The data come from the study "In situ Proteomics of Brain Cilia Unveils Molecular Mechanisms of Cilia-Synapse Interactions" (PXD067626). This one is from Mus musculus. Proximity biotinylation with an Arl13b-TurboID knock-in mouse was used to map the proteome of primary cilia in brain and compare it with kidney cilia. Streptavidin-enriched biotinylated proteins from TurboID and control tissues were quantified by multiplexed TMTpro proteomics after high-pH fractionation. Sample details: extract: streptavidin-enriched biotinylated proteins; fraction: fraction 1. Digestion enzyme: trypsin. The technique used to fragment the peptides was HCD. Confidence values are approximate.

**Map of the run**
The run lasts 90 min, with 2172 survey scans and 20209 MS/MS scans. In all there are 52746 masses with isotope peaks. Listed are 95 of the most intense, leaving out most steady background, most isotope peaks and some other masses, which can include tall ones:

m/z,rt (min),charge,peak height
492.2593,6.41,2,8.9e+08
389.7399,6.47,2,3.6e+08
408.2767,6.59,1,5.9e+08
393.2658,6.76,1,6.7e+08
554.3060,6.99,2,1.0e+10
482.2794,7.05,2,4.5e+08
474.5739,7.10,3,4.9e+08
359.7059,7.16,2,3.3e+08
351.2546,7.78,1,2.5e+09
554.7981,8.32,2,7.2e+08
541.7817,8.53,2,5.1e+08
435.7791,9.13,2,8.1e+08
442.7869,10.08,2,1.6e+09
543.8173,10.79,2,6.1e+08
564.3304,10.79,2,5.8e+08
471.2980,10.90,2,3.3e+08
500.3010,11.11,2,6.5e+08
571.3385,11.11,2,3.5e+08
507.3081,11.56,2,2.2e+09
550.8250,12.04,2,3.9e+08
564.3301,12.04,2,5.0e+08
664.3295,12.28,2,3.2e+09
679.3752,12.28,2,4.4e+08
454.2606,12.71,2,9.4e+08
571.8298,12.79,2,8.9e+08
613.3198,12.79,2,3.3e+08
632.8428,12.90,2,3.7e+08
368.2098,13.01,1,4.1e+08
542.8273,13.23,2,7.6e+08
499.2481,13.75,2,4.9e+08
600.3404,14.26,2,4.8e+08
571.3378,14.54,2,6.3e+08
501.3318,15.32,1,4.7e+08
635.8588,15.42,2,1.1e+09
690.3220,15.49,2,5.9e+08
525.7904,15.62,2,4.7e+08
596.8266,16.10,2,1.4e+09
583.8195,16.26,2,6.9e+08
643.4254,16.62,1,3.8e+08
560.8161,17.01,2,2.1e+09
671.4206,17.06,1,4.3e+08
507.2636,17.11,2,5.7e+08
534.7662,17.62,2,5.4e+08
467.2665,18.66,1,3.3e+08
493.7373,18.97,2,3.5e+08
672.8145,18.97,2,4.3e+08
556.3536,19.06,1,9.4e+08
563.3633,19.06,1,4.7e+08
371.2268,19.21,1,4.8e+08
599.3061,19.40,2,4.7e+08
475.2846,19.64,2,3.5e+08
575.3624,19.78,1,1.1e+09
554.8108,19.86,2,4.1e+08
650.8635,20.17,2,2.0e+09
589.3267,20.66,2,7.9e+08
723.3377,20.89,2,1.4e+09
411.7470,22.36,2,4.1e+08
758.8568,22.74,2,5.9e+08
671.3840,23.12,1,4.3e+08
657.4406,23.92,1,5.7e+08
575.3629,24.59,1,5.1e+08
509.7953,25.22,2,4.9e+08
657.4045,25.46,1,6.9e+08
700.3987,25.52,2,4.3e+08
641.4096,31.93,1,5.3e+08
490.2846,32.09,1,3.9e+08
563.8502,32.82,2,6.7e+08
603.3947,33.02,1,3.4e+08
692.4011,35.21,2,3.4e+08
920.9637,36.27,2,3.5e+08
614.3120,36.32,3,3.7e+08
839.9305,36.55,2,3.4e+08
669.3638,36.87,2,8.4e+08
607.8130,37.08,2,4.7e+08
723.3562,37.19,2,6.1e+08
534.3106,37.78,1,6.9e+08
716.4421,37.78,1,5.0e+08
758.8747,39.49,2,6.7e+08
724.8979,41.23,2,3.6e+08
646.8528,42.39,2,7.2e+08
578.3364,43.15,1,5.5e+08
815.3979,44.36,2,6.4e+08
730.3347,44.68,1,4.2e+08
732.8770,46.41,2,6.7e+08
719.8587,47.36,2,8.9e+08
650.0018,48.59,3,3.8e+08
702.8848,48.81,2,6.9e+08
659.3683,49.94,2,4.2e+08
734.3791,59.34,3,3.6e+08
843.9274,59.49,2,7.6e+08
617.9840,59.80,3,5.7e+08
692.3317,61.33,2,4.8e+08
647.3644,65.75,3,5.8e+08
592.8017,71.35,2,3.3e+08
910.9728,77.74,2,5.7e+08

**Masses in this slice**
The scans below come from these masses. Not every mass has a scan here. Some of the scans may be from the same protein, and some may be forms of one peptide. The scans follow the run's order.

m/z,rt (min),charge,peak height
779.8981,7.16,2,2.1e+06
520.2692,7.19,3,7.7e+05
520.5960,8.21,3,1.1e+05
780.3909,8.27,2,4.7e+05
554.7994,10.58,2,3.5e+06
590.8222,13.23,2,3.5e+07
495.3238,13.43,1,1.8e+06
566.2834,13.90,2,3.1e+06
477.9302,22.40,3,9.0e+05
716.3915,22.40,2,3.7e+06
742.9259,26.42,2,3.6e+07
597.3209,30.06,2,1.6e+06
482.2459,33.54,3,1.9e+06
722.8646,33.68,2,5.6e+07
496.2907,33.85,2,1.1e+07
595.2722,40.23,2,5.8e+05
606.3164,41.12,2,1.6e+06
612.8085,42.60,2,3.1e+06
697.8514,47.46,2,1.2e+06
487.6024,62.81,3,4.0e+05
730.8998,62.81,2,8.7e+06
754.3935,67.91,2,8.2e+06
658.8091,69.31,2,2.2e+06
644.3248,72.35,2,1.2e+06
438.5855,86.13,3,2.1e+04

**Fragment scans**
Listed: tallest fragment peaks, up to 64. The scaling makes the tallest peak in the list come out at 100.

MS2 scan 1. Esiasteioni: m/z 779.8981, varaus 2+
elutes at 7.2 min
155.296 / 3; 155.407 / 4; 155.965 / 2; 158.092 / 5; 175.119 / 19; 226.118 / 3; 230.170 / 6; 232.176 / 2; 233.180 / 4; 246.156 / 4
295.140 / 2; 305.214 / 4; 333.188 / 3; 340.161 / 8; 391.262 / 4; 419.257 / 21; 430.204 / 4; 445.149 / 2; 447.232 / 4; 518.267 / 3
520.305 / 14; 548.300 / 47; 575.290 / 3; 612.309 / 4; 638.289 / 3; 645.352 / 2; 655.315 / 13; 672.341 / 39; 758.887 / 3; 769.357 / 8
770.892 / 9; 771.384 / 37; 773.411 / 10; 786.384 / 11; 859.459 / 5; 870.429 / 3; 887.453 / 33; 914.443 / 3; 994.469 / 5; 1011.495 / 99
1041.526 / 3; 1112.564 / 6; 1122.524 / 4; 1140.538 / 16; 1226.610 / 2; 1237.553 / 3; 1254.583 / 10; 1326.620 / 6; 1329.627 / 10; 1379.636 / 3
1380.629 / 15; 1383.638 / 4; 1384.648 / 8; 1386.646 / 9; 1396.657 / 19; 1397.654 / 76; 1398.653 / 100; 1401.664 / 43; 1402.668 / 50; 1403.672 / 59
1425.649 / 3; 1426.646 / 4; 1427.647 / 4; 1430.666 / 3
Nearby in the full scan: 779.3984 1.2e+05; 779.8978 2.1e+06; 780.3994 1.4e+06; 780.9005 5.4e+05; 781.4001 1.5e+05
Ion assignments: 158.092 is y1-NH3, 175.119 is y1, 226.118 is PQ internal, 246.156 is y2, 305.214 is cleaved tag, 333.188 is y3, 340.161 is PQN internal, 391.262 is a1, 419.257 is b1, 430.204 is y4-NH3, 447.232 is y4, 518.267 is y5, 520.305 is a2, 548.300 is b2, 575.290 is y6, 645.352 is b3, 655.315 is y7-NH3, 672.341 is y7, 769.357 is y8-NH3, 770.892 is precursor-H2O++, 771.384 is precursor-NH3++, 773.411 is b4, 786.384 is y8, 859.459 is a5, 870.429 is b5-NH3, 887.453 is b5, 914.443 is y9, 994.469 is y10-NH3, 1011.495 is y10, 1041.526 is b7, 1112.564 is b8, 1122.524 is y11-H2O, 1140.538 is y11, 1226.610 is b9
Hits:
#1 (+304.21)-NEPQNPGANSAR [very strong]
Protein: Ras-related protein Rab-5A (Rab5a, Q9CQD1)

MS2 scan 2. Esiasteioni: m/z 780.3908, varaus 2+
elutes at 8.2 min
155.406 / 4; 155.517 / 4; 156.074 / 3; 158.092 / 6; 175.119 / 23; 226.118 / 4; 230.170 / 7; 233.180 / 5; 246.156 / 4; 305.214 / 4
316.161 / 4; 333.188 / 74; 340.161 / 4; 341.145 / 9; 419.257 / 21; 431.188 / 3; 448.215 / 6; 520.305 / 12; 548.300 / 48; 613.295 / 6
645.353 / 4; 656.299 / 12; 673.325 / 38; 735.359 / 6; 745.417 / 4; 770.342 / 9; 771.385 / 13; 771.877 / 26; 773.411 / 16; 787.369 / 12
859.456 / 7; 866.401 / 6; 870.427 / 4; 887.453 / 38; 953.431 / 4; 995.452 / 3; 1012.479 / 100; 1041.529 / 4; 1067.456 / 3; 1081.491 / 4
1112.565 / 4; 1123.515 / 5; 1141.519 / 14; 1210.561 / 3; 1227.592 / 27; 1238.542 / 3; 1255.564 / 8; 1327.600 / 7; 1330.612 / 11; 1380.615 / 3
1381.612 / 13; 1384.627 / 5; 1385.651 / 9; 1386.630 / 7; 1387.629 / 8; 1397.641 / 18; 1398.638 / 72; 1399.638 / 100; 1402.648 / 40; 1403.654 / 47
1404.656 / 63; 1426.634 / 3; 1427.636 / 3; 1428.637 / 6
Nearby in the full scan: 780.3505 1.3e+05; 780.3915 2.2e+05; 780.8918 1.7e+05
Relative to scan 1, this peptide measures about 0.99 Da heavier. Recurring here: that scan's b3, b4, b5, b7, b8, y1, y2 and y3. Moved by the same mass: that scan's b9 to 1227.592, y4 to 448.215, y7 to 673.325, y8 to 787.369, y10 to 1012.479.
Ion assignments: 158.092 is y1-NH3, 175.119 is y1, 226.118 is PQ internal, 246.156 is y2, 305.214 is cleaved tag, 316.161 is y3-NH3, 333.188 is y3, 340.161 is PQN internal, 341.145 is PGAN(+0.98) internal, 419.257 is b1, 431.188 is y4-NH3, 448.215 is y4, 520.305 is a2, 548.300 is b2, 645.353 is b3, 656.299 is y7-NH3, 673.325 is y7, 745.417 is a4, 770.342 is y8-NH3, 771.385 is precursor-H2O++, 771.877 is precursor-NH3++, 773.411 is b4, 787.369 is y8, 859.456 is a5, 870.427 is b5-NH3, 887.453 is b5, 995.452 is y10-NH3, 1012.479 is y10, 1041.529 is b7, 1112.565 is b8, 1123.515 is y11-H2O, 1141.519 is y11, 1210.561 is b9-NH3, 1227.592 is b9, 1385.651 is b11
Hits:
#1 (+304.21)-NEPQNPGAN(+0.98)SAR [very strong]
Protein: Ras-related protein Rab-5A (Rab5a, Q9CQD1)

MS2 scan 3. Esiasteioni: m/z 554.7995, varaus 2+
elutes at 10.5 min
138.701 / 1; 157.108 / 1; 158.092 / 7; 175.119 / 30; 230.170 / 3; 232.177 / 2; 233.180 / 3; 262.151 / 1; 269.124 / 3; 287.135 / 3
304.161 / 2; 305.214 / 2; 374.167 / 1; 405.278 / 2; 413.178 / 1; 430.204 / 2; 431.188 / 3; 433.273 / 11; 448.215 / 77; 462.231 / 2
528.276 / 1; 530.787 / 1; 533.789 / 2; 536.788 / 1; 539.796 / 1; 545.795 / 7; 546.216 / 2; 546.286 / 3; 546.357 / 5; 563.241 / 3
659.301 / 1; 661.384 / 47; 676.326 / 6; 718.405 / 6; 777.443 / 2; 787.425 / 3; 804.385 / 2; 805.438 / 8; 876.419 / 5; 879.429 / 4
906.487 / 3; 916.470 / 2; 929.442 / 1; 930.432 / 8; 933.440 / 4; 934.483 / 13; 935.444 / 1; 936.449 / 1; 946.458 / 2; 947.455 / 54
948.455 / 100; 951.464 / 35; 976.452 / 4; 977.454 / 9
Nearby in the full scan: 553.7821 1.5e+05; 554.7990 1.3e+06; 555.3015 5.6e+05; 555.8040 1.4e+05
Ion assignments: 157.108 is y1-H2O, 158.092 is y1-NH3, 175.119 is y1, 287.135 is y2-NH3, 304.161 is y2, 305.214 is cleaved tag, 374.167 is y3-NH3, 405.278 is a1, 430.204 is y4-H2O, 431.188 is y4-NH3, 433.273 is b1, 448.215 is y4, 545.795 is precursor-H2O++, 546.216 is y5-NH3, 546.286 is precursor-NH3++, 546.357 is b2, 563.241 is y5, 659.301 is y6-NH3, 661.384 is b3, 676.326 is y6, 718.405 is b4, 777.443 is a5, 787.425 is b5-H2O, 805.438 is b5, 906.487 is a6, 916.470 is b6-H2O, 934.483 is b6
Hits:
#1 (+304.21)-QLDGSER [very strong]
Protein: Ubiquitin-protein ligase E3C (Ube3c, Q80U95)

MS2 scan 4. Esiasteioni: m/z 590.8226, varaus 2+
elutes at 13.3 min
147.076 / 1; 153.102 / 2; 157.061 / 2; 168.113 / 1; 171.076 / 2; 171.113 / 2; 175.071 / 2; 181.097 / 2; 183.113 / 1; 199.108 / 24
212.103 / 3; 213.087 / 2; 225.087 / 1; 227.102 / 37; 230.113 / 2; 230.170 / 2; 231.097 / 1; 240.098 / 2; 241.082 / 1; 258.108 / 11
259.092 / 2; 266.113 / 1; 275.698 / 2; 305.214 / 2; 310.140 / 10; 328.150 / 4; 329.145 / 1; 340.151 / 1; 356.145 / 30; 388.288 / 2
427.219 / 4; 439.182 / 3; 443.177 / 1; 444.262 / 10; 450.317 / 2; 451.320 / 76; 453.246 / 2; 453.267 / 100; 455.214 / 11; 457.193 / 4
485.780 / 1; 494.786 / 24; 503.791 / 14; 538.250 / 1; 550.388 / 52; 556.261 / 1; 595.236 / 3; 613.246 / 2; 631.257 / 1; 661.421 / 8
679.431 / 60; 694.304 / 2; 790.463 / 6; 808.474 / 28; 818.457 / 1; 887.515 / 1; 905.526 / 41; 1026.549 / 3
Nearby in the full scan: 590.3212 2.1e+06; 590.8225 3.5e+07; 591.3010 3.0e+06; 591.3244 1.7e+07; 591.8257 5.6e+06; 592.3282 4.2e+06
Ion assignments: 147.076 is a2, 157.061 is b2-H2O, 171.113 is TP-CO internal, 175.071 is b2, 181.097 is TP-H2O internal, 199.108 is TP internal, 227.102 is PE internal, 231.097 is EE-CO internal, 241.082 is EE-H2O internal, 258.108 is b3-H2O, 259.092 is EE internal, 305.214 is cleaved tag, 310.140 is TPE-H2O internal, 328.150 is TPE internal, 356.145 is PEE internal, 444.262 is y5-H2O++, 451.320 is y1, 453.267 is y5++, 455.214 is PEEV internal, 457.193 is TPEE internal, 494.786 is y6-H2O++, 503.791 is y6++, 550.388 is y2, 613.246 is b6-H2O, 631.257 is b6, 661.421 is y3-H2O, 679.431 is y3, 790.463 is y4-H2O, 808.474 is y4, 887.515 is y5-H2O, 905.526 is y5
Hits:
#1 SSTPEEVK(+304.21) [very strong]
Protein: Cofilin-1 (Cfl1, P18760)

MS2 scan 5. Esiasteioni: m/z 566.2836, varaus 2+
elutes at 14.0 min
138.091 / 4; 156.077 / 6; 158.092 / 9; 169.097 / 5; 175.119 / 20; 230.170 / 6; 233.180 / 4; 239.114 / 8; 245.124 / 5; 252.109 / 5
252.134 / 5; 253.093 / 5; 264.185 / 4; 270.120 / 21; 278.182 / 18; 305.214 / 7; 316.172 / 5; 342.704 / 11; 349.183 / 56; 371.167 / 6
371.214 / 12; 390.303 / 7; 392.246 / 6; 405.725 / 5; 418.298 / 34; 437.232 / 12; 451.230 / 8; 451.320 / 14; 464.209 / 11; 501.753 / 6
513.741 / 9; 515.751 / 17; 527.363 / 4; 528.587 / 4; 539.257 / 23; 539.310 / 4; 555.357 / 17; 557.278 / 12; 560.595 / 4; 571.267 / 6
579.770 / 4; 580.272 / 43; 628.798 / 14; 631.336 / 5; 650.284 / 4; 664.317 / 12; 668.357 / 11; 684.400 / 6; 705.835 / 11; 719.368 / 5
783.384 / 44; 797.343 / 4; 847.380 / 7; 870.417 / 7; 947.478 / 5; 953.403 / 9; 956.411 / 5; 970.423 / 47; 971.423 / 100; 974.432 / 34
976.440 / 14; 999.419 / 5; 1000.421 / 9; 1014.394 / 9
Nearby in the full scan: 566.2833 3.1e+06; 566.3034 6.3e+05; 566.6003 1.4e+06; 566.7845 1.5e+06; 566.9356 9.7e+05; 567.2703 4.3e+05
Ion assignments: 158.092 is y1-NH3, 175.119 is y1, 245.124 is y2-NH3, 305.214 is cleaved tag, 349.183 is y3, 392.246 is b1, 464.209 is y4, 539.310 is b2, 557.278 is precursor-H2O++, 668.357 is b3, 783.384 is b4, 870.417 is b5
Hits:
#1 (+304.21)-SFEDSSR [very strong]
Protein: Ubiquitin-protein ligase E3C (Ube3c, Q80U95)

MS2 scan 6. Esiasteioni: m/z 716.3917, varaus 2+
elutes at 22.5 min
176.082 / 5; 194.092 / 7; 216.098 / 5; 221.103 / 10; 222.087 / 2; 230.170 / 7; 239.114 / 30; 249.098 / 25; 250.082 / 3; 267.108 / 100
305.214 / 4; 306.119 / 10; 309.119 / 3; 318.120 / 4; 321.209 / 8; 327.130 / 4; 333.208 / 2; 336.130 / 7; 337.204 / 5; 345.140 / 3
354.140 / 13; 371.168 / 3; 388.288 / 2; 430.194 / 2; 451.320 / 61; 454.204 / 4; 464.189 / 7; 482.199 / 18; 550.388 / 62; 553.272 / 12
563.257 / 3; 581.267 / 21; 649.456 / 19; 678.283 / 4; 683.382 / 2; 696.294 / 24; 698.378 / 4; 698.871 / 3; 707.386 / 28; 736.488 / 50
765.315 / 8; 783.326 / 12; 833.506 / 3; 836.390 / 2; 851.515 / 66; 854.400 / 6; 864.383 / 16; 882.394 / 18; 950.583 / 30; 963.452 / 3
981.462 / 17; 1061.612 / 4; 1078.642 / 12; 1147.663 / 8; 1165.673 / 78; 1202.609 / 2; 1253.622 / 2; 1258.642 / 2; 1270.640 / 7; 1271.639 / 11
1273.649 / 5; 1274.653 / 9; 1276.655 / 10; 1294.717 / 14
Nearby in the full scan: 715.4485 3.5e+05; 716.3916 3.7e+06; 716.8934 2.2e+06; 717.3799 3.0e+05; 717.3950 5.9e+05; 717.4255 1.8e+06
Ion assignments: 216.098 is SQ internal, 239.114 is a2, 249.098 is b2-H2O, 267.108 is b2, 305.214 is cleaved tag, 327.130 is ESQ-H2O internal, 336.130 is b3-H2O, 345.140 is ESQ internal, 354.140 is b3, 430.194 is SQVD internal, 451.320 is y1, 454.204 is a4, 464.189 is b4-H2O, 482.199 is b4, 550.388 is y2, 553.272 is a5, 563.257 is b5-H2O, 581.267 is b5, 649.456 is y3, 678.283 is b6-H2O, 696.294 is b6, 707.386 is precursor-H2O++, 736.488 is y4, 765.315 is b7-H2O, 783.326 is b7, 833.506 is y5-H2O, 851.515 is y5, 854.400 is a8, 864.383 is b8-H2O, 882.394 is b8, 950.583 is y6, 963.452 is b9-H2O, 981.462 is b9, 1061.612 is y7-NH3, 1078.642 is y7, 1147.663 is y8-H2O, 1165.673 is y8, 1294.717 is y9
Hits:
#1 HESQVDSVVK(+304.21) [very strong]
Protein: Receptor expression-enhancing protein 5 (Reep5, Q60870)

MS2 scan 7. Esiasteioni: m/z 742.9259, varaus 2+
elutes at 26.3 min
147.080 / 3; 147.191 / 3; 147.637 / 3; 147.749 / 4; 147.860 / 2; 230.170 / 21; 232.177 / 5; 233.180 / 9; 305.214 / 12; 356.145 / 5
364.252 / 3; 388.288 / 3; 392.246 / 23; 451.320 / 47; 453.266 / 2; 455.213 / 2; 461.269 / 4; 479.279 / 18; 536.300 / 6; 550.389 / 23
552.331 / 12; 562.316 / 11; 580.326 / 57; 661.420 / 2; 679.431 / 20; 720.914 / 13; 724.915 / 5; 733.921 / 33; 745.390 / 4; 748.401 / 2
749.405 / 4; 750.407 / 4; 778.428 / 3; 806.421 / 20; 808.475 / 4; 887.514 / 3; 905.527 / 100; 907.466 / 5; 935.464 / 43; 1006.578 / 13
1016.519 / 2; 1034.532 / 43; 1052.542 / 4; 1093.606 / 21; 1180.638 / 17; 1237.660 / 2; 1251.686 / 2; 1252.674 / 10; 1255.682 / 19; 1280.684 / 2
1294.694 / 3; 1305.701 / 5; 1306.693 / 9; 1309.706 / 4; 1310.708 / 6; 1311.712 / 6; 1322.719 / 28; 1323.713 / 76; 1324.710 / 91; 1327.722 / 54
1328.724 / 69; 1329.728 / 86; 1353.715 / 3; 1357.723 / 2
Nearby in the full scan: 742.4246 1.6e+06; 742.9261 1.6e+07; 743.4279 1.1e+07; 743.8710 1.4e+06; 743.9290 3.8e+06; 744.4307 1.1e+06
Compared with scan 4, the neutral mass is about 304.21 Da heavier. Shared peaks include scan 4's y1, y2, y3, y4, y5 and y5++. Shifted by that mass: that scan's b2 to 479.279, b6 to 935.464.
Ion assignments: 305.214 is cleaved tag, 356.145 is PEE internal, 364.252 is a1, 392.246 is b1, 451.320 is y1, 453.266 is y5++, 455.213 is PEEV internal, 461.269 is b2-H2O, 479.279 is b2, 550.389 is y2, 552.331 is a3, 562.316 is b3-H2O, 580.326 is b3, 661.420 is y3-H2O, 679.431 is y3, 733.921 is precursor-H2O++, 778.428 is a5, 806.421 is b5, 808.475 is y4, 887.514 is y5-H2O, 905.527 is y5, 907.466 is a6, 935.464 is b6, 1006.578 is y6, 1016.519 is b7-H2O, 1034.532 is b7, 1093.606 is y7
Hits:
#1 (+304.21)-SSTPEEVK(+304.21) [very strong]
Protein: Cofilin-1 (Cfl1, P18760)

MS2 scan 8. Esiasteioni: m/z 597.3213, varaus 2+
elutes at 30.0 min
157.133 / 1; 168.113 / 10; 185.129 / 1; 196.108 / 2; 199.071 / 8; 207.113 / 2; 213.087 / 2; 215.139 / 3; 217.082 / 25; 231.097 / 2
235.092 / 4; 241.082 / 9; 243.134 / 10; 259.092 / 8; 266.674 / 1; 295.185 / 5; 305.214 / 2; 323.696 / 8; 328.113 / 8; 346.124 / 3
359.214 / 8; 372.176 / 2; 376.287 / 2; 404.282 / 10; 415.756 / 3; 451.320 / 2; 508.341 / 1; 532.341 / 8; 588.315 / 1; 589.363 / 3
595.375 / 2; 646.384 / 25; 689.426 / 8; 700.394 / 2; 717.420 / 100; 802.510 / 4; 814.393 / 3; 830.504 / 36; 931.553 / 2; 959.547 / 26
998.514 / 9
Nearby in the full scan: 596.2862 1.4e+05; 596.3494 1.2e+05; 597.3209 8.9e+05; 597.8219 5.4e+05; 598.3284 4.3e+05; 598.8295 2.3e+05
Ion assignments: 157.133 is AL-CO internal, 185.129 is AL internal, 215.139 is LE-CO internal, 217.082 is y2-H2O, 231.097 is EE-CO internal, 235.092 is y2, 241.082 is EE-H2O internal, 243.134 is LE internal, 259.092 is EE internal, 305.214 is cleaved tag, 346.124 is y3-H2O, 372.176 is LEE internal, 376.287 is a1, 404.282 is b1, 532.341 is b2, 588.315 is precursor-H2O++, 589.363 is b3, 646.384 is b4, 689.426 is a5, 700.394 is b5-NH3, 717.420 is b5, 802.510 is a6, 830.504 is b6, 931.553 is a7, 959.547 is b7
Hits:
#1 (+304.21)-VQGGALEES [very strong]
Protein: T-complex protein 1 subunit eta (Cct7, P80313)

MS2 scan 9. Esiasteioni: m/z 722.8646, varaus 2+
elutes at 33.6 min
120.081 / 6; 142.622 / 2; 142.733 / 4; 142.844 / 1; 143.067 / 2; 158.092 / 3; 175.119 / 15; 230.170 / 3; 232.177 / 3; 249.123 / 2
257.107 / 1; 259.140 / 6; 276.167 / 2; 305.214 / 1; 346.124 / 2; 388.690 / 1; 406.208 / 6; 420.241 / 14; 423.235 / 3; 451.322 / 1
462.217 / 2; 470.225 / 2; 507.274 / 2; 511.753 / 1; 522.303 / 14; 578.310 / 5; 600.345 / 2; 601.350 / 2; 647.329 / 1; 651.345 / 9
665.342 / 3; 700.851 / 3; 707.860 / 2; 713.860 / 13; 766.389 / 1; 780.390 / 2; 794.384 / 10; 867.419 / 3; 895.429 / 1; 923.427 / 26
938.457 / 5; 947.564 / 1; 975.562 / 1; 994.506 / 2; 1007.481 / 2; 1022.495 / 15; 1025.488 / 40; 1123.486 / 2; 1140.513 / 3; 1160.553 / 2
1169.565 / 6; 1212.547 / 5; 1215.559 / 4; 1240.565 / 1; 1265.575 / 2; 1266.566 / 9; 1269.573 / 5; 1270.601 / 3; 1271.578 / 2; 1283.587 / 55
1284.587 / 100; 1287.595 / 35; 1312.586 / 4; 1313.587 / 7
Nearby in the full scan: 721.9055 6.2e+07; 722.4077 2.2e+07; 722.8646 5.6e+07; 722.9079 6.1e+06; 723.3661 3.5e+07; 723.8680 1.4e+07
Ion assignments: 120.081 is immonium F, 158.092 is y1-NH3, 175.119 is y1, 249.123 is FT internal, 259.140 is y2-NH3, 276.167 is y2, 305.214 is cleaved tag, 346.124 is SEE internal, 406.208 is y3-NH3, 420.241 is b1, 423.235 is y3, 507.274 is b2, 522.303 is y4, 578.310 is b3, 647.329 is b4-H2O, 651.345 is y5, 665.342 is b4, 713.860 is precursor-H2O++, 766.389 is a5, 780.390 is y6, 794.384 is b5, 867.419 is y7, 895.429 is a6, 923.427 is b6, 938.457 is y8, 994.506 is a7, 1007.481 is y9-H2O, 1022.495 is b7, 1025.488 is y9, 1169.565 is b8, 1270.601 is b9
Hits:
#1 (+304.21)-DSASEEVFTR [very strong]
Protein: Ubiquitin-protein ligase E3C (Ube3c, Q80U95)

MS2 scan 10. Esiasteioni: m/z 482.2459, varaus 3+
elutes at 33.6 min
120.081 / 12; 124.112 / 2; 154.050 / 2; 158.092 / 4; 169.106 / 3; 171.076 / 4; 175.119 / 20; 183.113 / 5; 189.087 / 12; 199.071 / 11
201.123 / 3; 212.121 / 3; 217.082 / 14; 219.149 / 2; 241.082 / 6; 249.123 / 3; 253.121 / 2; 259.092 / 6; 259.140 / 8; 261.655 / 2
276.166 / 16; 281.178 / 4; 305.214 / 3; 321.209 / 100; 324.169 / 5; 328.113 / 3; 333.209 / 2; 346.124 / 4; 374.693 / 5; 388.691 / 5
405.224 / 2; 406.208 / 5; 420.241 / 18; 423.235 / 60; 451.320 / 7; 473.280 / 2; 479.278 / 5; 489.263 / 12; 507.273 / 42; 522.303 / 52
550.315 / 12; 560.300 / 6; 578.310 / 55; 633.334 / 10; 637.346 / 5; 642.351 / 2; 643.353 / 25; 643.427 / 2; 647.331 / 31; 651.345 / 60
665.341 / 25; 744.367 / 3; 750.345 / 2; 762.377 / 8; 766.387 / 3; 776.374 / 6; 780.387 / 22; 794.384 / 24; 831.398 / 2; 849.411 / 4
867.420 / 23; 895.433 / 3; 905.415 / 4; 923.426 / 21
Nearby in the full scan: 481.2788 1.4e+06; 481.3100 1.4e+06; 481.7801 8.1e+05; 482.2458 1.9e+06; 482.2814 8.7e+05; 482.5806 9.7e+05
The same neutral mass as scan 9, in a different charge state and at about the same time. Recurring here: scan 9's b6, y1, y2, y3, y4, y5, y6 and y7.
Ion assignments: 120.081 is immonium F, 158.092 is y1-NH3, 175.119 is y1, 189.087 is SE-CO internal, 199.071 is SE-H2O internal, 212.121 is y3++, 217.082 is SE internal, 241.082 is EE-H2O internal, 249.123 is FT internal, 259.092 is EE internal, 259.140 is y2-NH3, 261.655 is y4++, 276.166 is y2, 305.214 is cleaved tag, 328.113 is SEE-H2O internal, 346.124 is SEE internal, 405.224 is y3-H2O, 406.208 is y3-NH3, 420.241 is b1, 423.235 is y3, 479.278 is a2, 489.263 is b2-H2O, 507.273 is b2, 522.303 is y4, 550.315 is a3, 560.300 is b3-H2O, 578.310 is b3, 633.334 is y5-H2O, 637.346 is a4, 647.331 is b4-H2O, 651.345 is y5, 665.341 is b4, 762.377 is y6-H2O, 766.387 is a5, 776.374 is b5-H2O, 780.387 is y6, 794.384 is b5, 849.411 is y7-H2O, 867.420 is y7, 895.433 is a6, 905.415 is b6-H2O, 923.426 is b6
Hits:
#1 (+304.21)-DSASEEVFTR [very strong]
Protein: Ubiquitin-protein ligase E3C (Ube3c, Q80U95)

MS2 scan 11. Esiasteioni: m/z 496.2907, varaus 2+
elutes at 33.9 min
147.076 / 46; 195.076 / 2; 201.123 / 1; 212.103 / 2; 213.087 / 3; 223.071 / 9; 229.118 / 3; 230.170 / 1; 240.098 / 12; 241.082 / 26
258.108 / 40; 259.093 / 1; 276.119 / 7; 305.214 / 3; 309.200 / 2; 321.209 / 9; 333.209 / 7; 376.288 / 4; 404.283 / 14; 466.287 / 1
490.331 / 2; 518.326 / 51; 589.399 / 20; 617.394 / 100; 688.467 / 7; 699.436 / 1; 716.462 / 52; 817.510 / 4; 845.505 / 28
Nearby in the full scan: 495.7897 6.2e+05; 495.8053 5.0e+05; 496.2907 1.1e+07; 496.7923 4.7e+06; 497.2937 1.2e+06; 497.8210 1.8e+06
Ion assignments: 147.076 is y1, 201.123 is VE-CO internal, 229.118 is VE internal, 258.108 is y2-H2O, 259.093 is y2-NH3, 276.119 is y2, 305.214 is cleaved tag, 376.288 is a1, 404.283 is b1, 589.399 is a4, 617.394 is b4, 688.467 is a5, 716.462 is b5, 817.510 is a6, 845.505 is b6
Hits:
#1 (+304.21)-VAAAVEQ [strong]
Protein: Protein DOP1A (Dop1a, Q8BL99)

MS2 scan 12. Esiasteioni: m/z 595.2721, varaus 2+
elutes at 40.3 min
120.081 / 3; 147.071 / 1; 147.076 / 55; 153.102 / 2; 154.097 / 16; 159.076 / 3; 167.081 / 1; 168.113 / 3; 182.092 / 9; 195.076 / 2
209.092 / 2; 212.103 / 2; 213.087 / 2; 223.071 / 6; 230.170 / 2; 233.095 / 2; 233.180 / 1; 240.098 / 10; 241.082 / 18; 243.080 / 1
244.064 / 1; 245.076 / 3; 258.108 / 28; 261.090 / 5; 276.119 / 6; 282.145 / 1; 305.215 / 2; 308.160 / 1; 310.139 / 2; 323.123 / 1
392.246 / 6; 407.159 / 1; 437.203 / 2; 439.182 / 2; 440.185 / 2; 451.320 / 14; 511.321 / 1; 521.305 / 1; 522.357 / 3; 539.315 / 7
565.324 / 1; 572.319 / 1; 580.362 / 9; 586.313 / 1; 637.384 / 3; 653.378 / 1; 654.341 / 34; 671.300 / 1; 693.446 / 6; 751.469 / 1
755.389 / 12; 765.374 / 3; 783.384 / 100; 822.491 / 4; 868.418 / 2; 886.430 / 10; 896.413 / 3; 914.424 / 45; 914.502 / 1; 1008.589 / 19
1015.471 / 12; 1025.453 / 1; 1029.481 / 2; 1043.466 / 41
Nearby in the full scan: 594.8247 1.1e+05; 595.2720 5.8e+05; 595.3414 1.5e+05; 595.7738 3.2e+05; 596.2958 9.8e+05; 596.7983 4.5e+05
Ion assignments: 120.081 is immonium F, 147.076 is y1, 233.095 is EM-CO internal, 243.080 is EM-H2O internal, 245.076 is DE internal, 258.108 is y2-H2O, 261.090 is EM internal, 276.119 is y2, 305.215 is cleaved tag, 392.246 is b1, 407.159 is y3, 511.321 is a2, 521.305 is b2-H2O, 539.315 is b2, 654.341 is b3, 755.389 is a4, 765.374 is b4-H2O, 783.384 is b4, 886.430 is a5, 896.413 is b5-H2O, 914.424 is b5, 1015.471 is a6, 1025.453 is b6-H2O, 1043.466 is b6
Hits:
#1 (+304.21)-SFDEMEQ [very strong]
Protein: Cholesterol transporter ABCA5 (Abca5, Q8K448)

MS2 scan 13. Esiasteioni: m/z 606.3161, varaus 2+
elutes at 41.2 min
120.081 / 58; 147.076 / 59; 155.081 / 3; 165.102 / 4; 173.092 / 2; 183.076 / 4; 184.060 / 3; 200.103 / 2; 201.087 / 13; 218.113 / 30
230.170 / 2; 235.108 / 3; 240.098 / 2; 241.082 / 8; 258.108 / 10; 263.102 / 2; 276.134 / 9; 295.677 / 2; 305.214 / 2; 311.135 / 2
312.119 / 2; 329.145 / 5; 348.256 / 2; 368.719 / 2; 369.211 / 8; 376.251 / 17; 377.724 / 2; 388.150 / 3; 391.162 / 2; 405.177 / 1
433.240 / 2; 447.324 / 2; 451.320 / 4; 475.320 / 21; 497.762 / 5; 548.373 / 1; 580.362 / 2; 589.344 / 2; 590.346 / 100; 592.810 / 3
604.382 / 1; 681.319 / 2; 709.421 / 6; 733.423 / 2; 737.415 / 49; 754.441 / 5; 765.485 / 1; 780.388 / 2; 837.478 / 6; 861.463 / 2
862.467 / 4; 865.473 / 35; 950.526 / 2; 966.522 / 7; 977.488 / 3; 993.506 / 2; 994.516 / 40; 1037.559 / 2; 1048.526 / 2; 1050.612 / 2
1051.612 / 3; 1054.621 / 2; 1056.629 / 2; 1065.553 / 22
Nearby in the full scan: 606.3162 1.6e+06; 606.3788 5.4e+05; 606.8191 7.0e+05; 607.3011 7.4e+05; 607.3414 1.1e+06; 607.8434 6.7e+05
Ion assignments: 120.081 is immonium F, 147.076 is y1, 200.103 is y2-H2O, 201.087 is y2-NH3, 218.113 is y2, 235.108 is DF-CO internal, 240.098 is QE-H2O internal, 258.108 is QE internal, 263.102 is DF internal, 276.134 is FQ internal, 305.214 is cleaved tag, 329.145 is y3-H2O, 348.256 is a1, 376.251 is b1, 391.162 is DFQ internal, 405.177 is FQE internal, 447.324 is a2, 475.320 is b2, 590.346 is b3, 709.421 is a4, 737.415 is b4, 837.478 is a5, 865.473 is b5, 966.522 is a6, 977.488 is b6-NH3, 994.516 is b6, 1037.559 is a7, 1048.526 is b7-NH3, 1065.553 is b7
Hits:
#1 (+304.21)-AVDFQEAQ [very strong]
Protein: Ras-related protein Rab-5A (Rab5a, Q9CQD1)

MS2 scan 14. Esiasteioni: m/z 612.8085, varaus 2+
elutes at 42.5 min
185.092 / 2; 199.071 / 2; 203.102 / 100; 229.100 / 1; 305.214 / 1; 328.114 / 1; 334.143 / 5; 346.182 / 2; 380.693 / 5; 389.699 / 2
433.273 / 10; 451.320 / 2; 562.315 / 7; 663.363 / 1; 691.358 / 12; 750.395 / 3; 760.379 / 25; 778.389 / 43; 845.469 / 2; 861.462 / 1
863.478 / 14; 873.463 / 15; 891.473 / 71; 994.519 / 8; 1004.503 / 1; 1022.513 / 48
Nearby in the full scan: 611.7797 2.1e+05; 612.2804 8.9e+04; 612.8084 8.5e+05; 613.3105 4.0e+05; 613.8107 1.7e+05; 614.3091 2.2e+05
Ion assignments: 185.092 is y2-H2O, 203.102 is y2, 229.100 is MP internal, 305.214 is cleaved tag, 334.143 is y3, 433.273 is b1, 562.315 is b2, 663.363 is a3, 691.358 is b3, 750.395 is a4, 760.379 is b4-H2O, 778.389 is b4, 863.478 is a5, 873.463 is b5-H2O, 891.473 is b5, 994.519 is a6, 1004.503 is b6-H2O, 1022.513 is b6
Hits:
#1 (+304.21)-QEESLMPS [very strong]
Protein: EH domain-containing protein 1 (Ehd1, Q9WVK4)

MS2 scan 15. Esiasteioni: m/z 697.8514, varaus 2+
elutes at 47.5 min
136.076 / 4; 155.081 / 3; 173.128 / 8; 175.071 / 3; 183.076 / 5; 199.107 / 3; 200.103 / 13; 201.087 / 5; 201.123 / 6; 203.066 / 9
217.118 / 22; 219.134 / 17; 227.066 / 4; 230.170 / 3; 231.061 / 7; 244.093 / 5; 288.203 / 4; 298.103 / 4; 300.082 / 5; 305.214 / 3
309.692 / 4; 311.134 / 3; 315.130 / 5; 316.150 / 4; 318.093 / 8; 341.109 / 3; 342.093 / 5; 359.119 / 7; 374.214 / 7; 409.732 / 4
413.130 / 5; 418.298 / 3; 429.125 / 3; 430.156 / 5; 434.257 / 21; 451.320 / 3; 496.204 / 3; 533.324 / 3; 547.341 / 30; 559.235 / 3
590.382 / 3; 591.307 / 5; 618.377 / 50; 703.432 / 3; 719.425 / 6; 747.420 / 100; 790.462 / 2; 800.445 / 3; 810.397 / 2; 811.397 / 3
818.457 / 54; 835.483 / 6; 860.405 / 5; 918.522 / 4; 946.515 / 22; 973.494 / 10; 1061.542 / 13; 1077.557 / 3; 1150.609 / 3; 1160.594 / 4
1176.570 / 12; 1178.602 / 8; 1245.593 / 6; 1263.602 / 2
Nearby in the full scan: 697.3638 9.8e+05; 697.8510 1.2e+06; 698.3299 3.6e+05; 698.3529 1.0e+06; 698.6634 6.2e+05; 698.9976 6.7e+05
Ion assignments: 175.071 is DS-CO internal, 183.076 is AE-H2O internal, 200.103 is AQ internal, 201.087 is AE internal, 201.123 is y2-H2O, 203.066 is DS internal, 219.134 is y2, 231.061 is DD internal, 244.093 is QD internal, 300.082 is DDS-H2O internal, 305.214 is cleaved tag, 315.130 is AQD internal, 316.150 is y3-H2O, 318.093 is DDS internal, 359.119 is QDD internal, 430.156 is AQDD internal, 434.257 is b1, 547.341 is b2, 559.235 is y5-H2O, 590.382 is a3, 618.377 is b3, 719.425 is a4, 747.420 is b4, 790.462 is a5, 800.445 is b5-H2O, 818.457 is b5, 918.522 is a6, 946.515 is b6, 1061.542 is b7, 1176.570 is b8, 1245.593 is b9-H2O, 1263.602 is b9
Hits:
#1 (+304.21)-ELAEAQDDSI [very strong]
Protein: ATP synthase F(0) complex subunit e, mitochondrial (Atp5me, Q06185)

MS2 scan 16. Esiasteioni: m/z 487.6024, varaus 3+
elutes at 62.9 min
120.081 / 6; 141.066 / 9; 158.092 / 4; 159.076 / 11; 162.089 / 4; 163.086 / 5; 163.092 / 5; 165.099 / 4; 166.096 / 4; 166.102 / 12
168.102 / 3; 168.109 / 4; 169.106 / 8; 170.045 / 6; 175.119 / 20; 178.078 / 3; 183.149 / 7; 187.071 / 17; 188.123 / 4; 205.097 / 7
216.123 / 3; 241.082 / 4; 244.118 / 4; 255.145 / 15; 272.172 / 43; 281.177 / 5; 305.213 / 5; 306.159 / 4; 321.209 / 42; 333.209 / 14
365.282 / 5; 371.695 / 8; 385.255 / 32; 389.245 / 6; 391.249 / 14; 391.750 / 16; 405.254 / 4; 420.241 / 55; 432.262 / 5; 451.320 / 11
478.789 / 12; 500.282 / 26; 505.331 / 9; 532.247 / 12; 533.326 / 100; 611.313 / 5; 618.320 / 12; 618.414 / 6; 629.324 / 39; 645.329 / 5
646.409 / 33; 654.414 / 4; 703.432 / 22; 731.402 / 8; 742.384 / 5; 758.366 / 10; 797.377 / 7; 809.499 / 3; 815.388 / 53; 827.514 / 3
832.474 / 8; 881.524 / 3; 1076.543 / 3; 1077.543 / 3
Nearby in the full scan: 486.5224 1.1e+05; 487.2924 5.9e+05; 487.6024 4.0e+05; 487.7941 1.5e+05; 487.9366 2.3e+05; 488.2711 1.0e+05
Ion assignments: 158.092 is y1-NH3, 159.076 is GE-CO internal, 175.119 is y1, 187.071 is GE internal, 255.145 is y2-NH3, 272.172 is y2, 305.213 is cleaved tag, 306.159 is y5-H2O++, 385.255 is y3, 420.241 is b1, 500.282 is y4, 505.331 is a2, 533.326 is b2, 611.313 is y5-H2O, 618.414 is a3, 629.324 is y5, 646.409 is b3, 703.432 is b4, 758.366 is y6, 797.377 is y7-H2O, 815.388 is y7, 832.474 is b5, 1076.543 is b7, 1077.543 is b7 isotope
Hits:
#1 (+304.21)-DLLGEEDIPR [very strong]
Protein: Disks large homolog 4 (Dlg4, Q62108)

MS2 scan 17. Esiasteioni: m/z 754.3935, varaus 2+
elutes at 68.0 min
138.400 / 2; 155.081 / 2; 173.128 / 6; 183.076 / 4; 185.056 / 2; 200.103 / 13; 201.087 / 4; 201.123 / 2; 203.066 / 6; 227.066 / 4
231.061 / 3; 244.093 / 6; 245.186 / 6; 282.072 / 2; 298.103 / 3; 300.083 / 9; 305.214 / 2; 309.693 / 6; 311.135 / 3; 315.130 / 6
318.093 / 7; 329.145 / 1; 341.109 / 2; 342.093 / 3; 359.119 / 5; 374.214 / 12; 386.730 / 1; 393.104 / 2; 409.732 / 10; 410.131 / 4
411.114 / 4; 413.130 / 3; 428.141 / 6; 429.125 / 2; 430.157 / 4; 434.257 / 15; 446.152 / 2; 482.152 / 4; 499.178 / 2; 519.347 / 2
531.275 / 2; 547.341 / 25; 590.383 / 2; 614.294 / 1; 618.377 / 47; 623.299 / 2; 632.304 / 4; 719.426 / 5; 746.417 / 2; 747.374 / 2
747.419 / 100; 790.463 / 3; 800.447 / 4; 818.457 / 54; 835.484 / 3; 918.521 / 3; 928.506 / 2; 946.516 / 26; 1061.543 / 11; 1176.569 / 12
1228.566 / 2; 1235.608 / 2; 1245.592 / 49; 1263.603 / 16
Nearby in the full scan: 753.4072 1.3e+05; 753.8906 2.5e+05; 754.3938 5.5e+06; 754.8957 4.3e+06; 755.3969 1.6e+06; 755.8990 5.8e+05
Compared with scan 15, this peptide measures about 113.08 Da heavier. The peaks in common include scan 15's b2, b3, b4, b5, b6, b7, b8 and b9.
Ion assignments: 173.128 is SI-CO internal, 183.076 is AE-H2O internal, 185.056 is DS-H2O internal, 200.103 is AQ internal, 201.087 is AE internal, 201.123 is SI internal, 203.066 is DS internal, 231.061 is DD internal, 244.093 is QD internal, 245.186 is y2, 300.083 is DDS-H2O internal, 305.214 is cleaved tag, 311.135 is EAQ-H2O internal, 315.130 is AQD internal, 318.093 is DDS internal, 329.145 is EAQ internal, 359.119 is QDD internal, 430.157 is AQDD internal, 434.257 is b1, 446.152 is QDDS internal, 519.347 is a2, 547.341 is b2, 590.383 is a3, 618.377 is b3, 719.426 is a4, 747.419 is b4, 790.463 is a5, 800.447 is b5-H2O, 818.457 is b5, 918.521 is a6, 928.506 is b6-H2O, 946.516 is b6, 1061.543 is b7, 1176.569 is b8, 1235.608 is a9, 1245.592 is b9-H2O, 1263.603 is b9
Hits:
#1 (+304.21)-ELAEAQDDSIL [very strong]
Protein: ATP synthase F(0) complex subunit e, mitochondrial (Atp5me, Q06185)

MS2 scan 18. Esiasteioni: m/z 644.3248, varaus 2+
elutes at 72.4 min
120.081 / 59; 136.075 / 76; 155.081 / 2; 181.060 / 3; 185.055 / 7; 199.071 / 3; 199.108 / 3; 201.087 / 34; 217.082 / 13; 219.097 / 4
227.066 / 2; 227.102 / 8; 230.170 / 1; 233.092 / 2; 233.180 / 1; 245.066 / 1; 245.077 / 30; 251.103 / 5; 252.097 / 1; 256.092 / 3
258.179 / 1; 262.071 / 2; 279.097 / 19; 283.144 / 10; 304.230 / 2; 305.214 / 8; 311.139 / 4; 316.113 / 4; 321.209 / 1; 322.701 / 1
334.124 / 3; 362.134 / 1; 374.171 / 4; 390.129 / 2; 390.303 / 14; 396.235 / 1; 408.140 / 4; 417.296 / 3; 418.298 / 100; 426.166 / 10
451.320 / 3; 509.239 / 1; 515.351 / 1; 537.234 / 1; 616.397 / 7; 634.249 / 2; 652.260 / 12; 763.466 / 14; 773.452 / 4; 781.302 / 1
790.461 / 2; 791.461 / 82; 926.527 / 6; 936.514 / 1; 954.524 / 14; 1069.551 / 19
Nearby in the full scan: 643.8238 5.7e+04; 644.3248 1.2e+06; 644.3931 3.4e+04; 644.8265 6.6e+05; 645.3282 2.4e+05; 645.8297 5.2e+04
Ion assignments: 120.081 is immonium F, 136.075 is immonium Y, 199.108 is PE-CO internal, 201.087 is y2-H2O, 217.082 is DE-CO internal, 219.097 is y2, 227.066 is DE-H2O internal, 227.102 is PE internal, 245.077 is DE internal, 251.103 is YD-CO internal, 279.097 is YD internal, 283.144 is FY-CO internal, 305.214 is cleaved tag, 311.139 is FY internal, 316.113 is y3-H2O, 334.124 is y3, 374.171 is PEF internal, 390.129 is YDE-H2O internal, 390.303 is a1, 408.140 is YDE internal, 418.298 is b1, 426.166 is FYD internal, 515.351 is b2, 537.234 is PEFY internal, 616.397 is a3, 652.260 is PEFYD internal, 763.466 is a4, 773.452 is b4-H2O, 781.302 is PEFYDE internal, 791.461 is b4, 926.527 is a5, 936.514 is b5-H2O, 954.524 is b5, 1069.551 is b6
Hits:
#1 (+304.21)-LPEFYDEA [strong]
Protein: Ubiquitin-protein ligase E3C (Ube3c, Q80U95)

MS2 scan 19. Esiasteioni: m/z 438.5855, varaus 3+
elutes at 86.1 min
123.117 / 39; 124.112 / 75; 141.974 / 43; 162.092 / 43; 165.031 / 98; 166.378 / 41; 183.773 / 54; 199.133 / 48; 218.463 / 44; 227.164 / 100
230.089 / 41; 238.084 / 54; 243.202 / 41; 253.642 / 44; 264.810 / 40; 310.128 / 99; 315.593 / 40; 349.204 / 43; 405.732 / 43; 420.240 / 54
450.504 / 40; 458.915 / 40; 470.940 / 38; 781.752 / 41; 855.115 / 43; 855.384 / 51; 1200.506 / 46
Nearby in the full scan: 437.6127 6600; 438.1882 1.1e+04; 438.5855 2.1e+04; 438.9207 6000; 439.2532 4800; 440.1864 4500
Ion assignments: nothing assigned
Hits: no reliable match

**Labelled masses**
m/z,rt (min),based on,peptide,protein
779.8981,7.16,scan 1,(+304.21)-NEPQNPGANSAR,Rab5a
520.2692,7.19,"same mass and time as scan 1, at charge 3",(+304.21)-NEPQNPGANSAR,Rab5a
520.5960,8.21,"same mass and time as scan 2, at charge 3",(+304.21)-NEPQNPGAN(+0.98)SAR,Rab5a
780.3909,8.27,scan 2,(+304.21)-NEPQNPGAN(+0.98)SAR,Rab5a
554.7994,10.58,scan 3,(+304.21)-QLDGSER,Ube3c
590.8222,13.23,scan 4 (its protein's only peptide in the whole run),SSTPEEVK(+304.21),Cfl1 (rests on one peptide)
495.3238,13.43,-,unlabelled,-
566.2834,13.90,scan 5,(+304.21)-SFEDSSR,Ube3c
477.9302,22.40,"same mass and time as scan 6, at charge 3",HESQVDSVVK(+304.21),Reep5
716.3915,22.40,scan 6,HESQVDSVVK(+304.21),Reep5
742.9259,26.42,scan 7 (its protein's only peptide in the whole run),(+304.21)-SSTPEEVK(+304.21),Cfl1 (rests on one peptide)
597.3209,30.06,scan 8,(+304.21)-VQGGALEES,Cct7
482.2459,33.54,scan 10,(+304.21)-DSASEEVFTR,Ube3c
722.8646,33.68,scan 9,(+304.21)-DSASEEVFTR,Ube3c
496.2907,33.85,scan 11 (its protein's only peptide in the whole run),(+304.21)-VAAAVEQ,Dop1a (rests on one peptide)
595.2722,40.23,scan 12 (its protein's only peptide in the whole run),(+304.21)-SFDEMEQ,Abca5 (rests on one peptide)
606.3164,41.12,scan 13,(+304.21)-AVDFQEAQ,Rab5a
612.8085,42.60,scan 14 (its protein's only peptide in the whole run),(+304.21)-QEESLMPS,Ehd1 (rests on one peptide)
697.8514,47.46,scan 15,(+304.21)-ELAEAQDDSI,Atp5me
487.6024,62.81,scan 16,(+304.21)-DLLGEEDIPR,Dlg4
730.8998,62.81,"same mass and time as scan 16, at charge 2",(+304.21)-DLLGEEDIPR,Dlg4
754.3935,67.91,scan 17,(+304.21)-ELAEAQDDSIL,Atp5me
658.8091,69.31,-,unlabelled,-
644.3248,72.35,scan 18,(+304.21)-LPEFYDEA,Ube3c
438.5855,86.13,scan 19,unlabelled,-

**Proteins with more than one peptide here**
- Scans 1, 2 and 13: 2 peptides of Ras-related protein Rab-5A (Rab5a, Q9CQD1). These scans cover residues 142-149 and 184-195 of its 215 residues.
- Scans 3, 5, 9, 10 and 18: 4 peptides of Ubiquitin-protein ligase E3C (Ube3c, Q80U95). These scans cover residues 131-137, 415-424, 489-495 and 1057-1064 of its 1083 residues.
- Scans 15 and 17: 2 peptides of ATP synthase F(0) complex subunit e, mitochondrial (Atp5me, Q06185). These scans cover residues 60-70 of its 71 residues.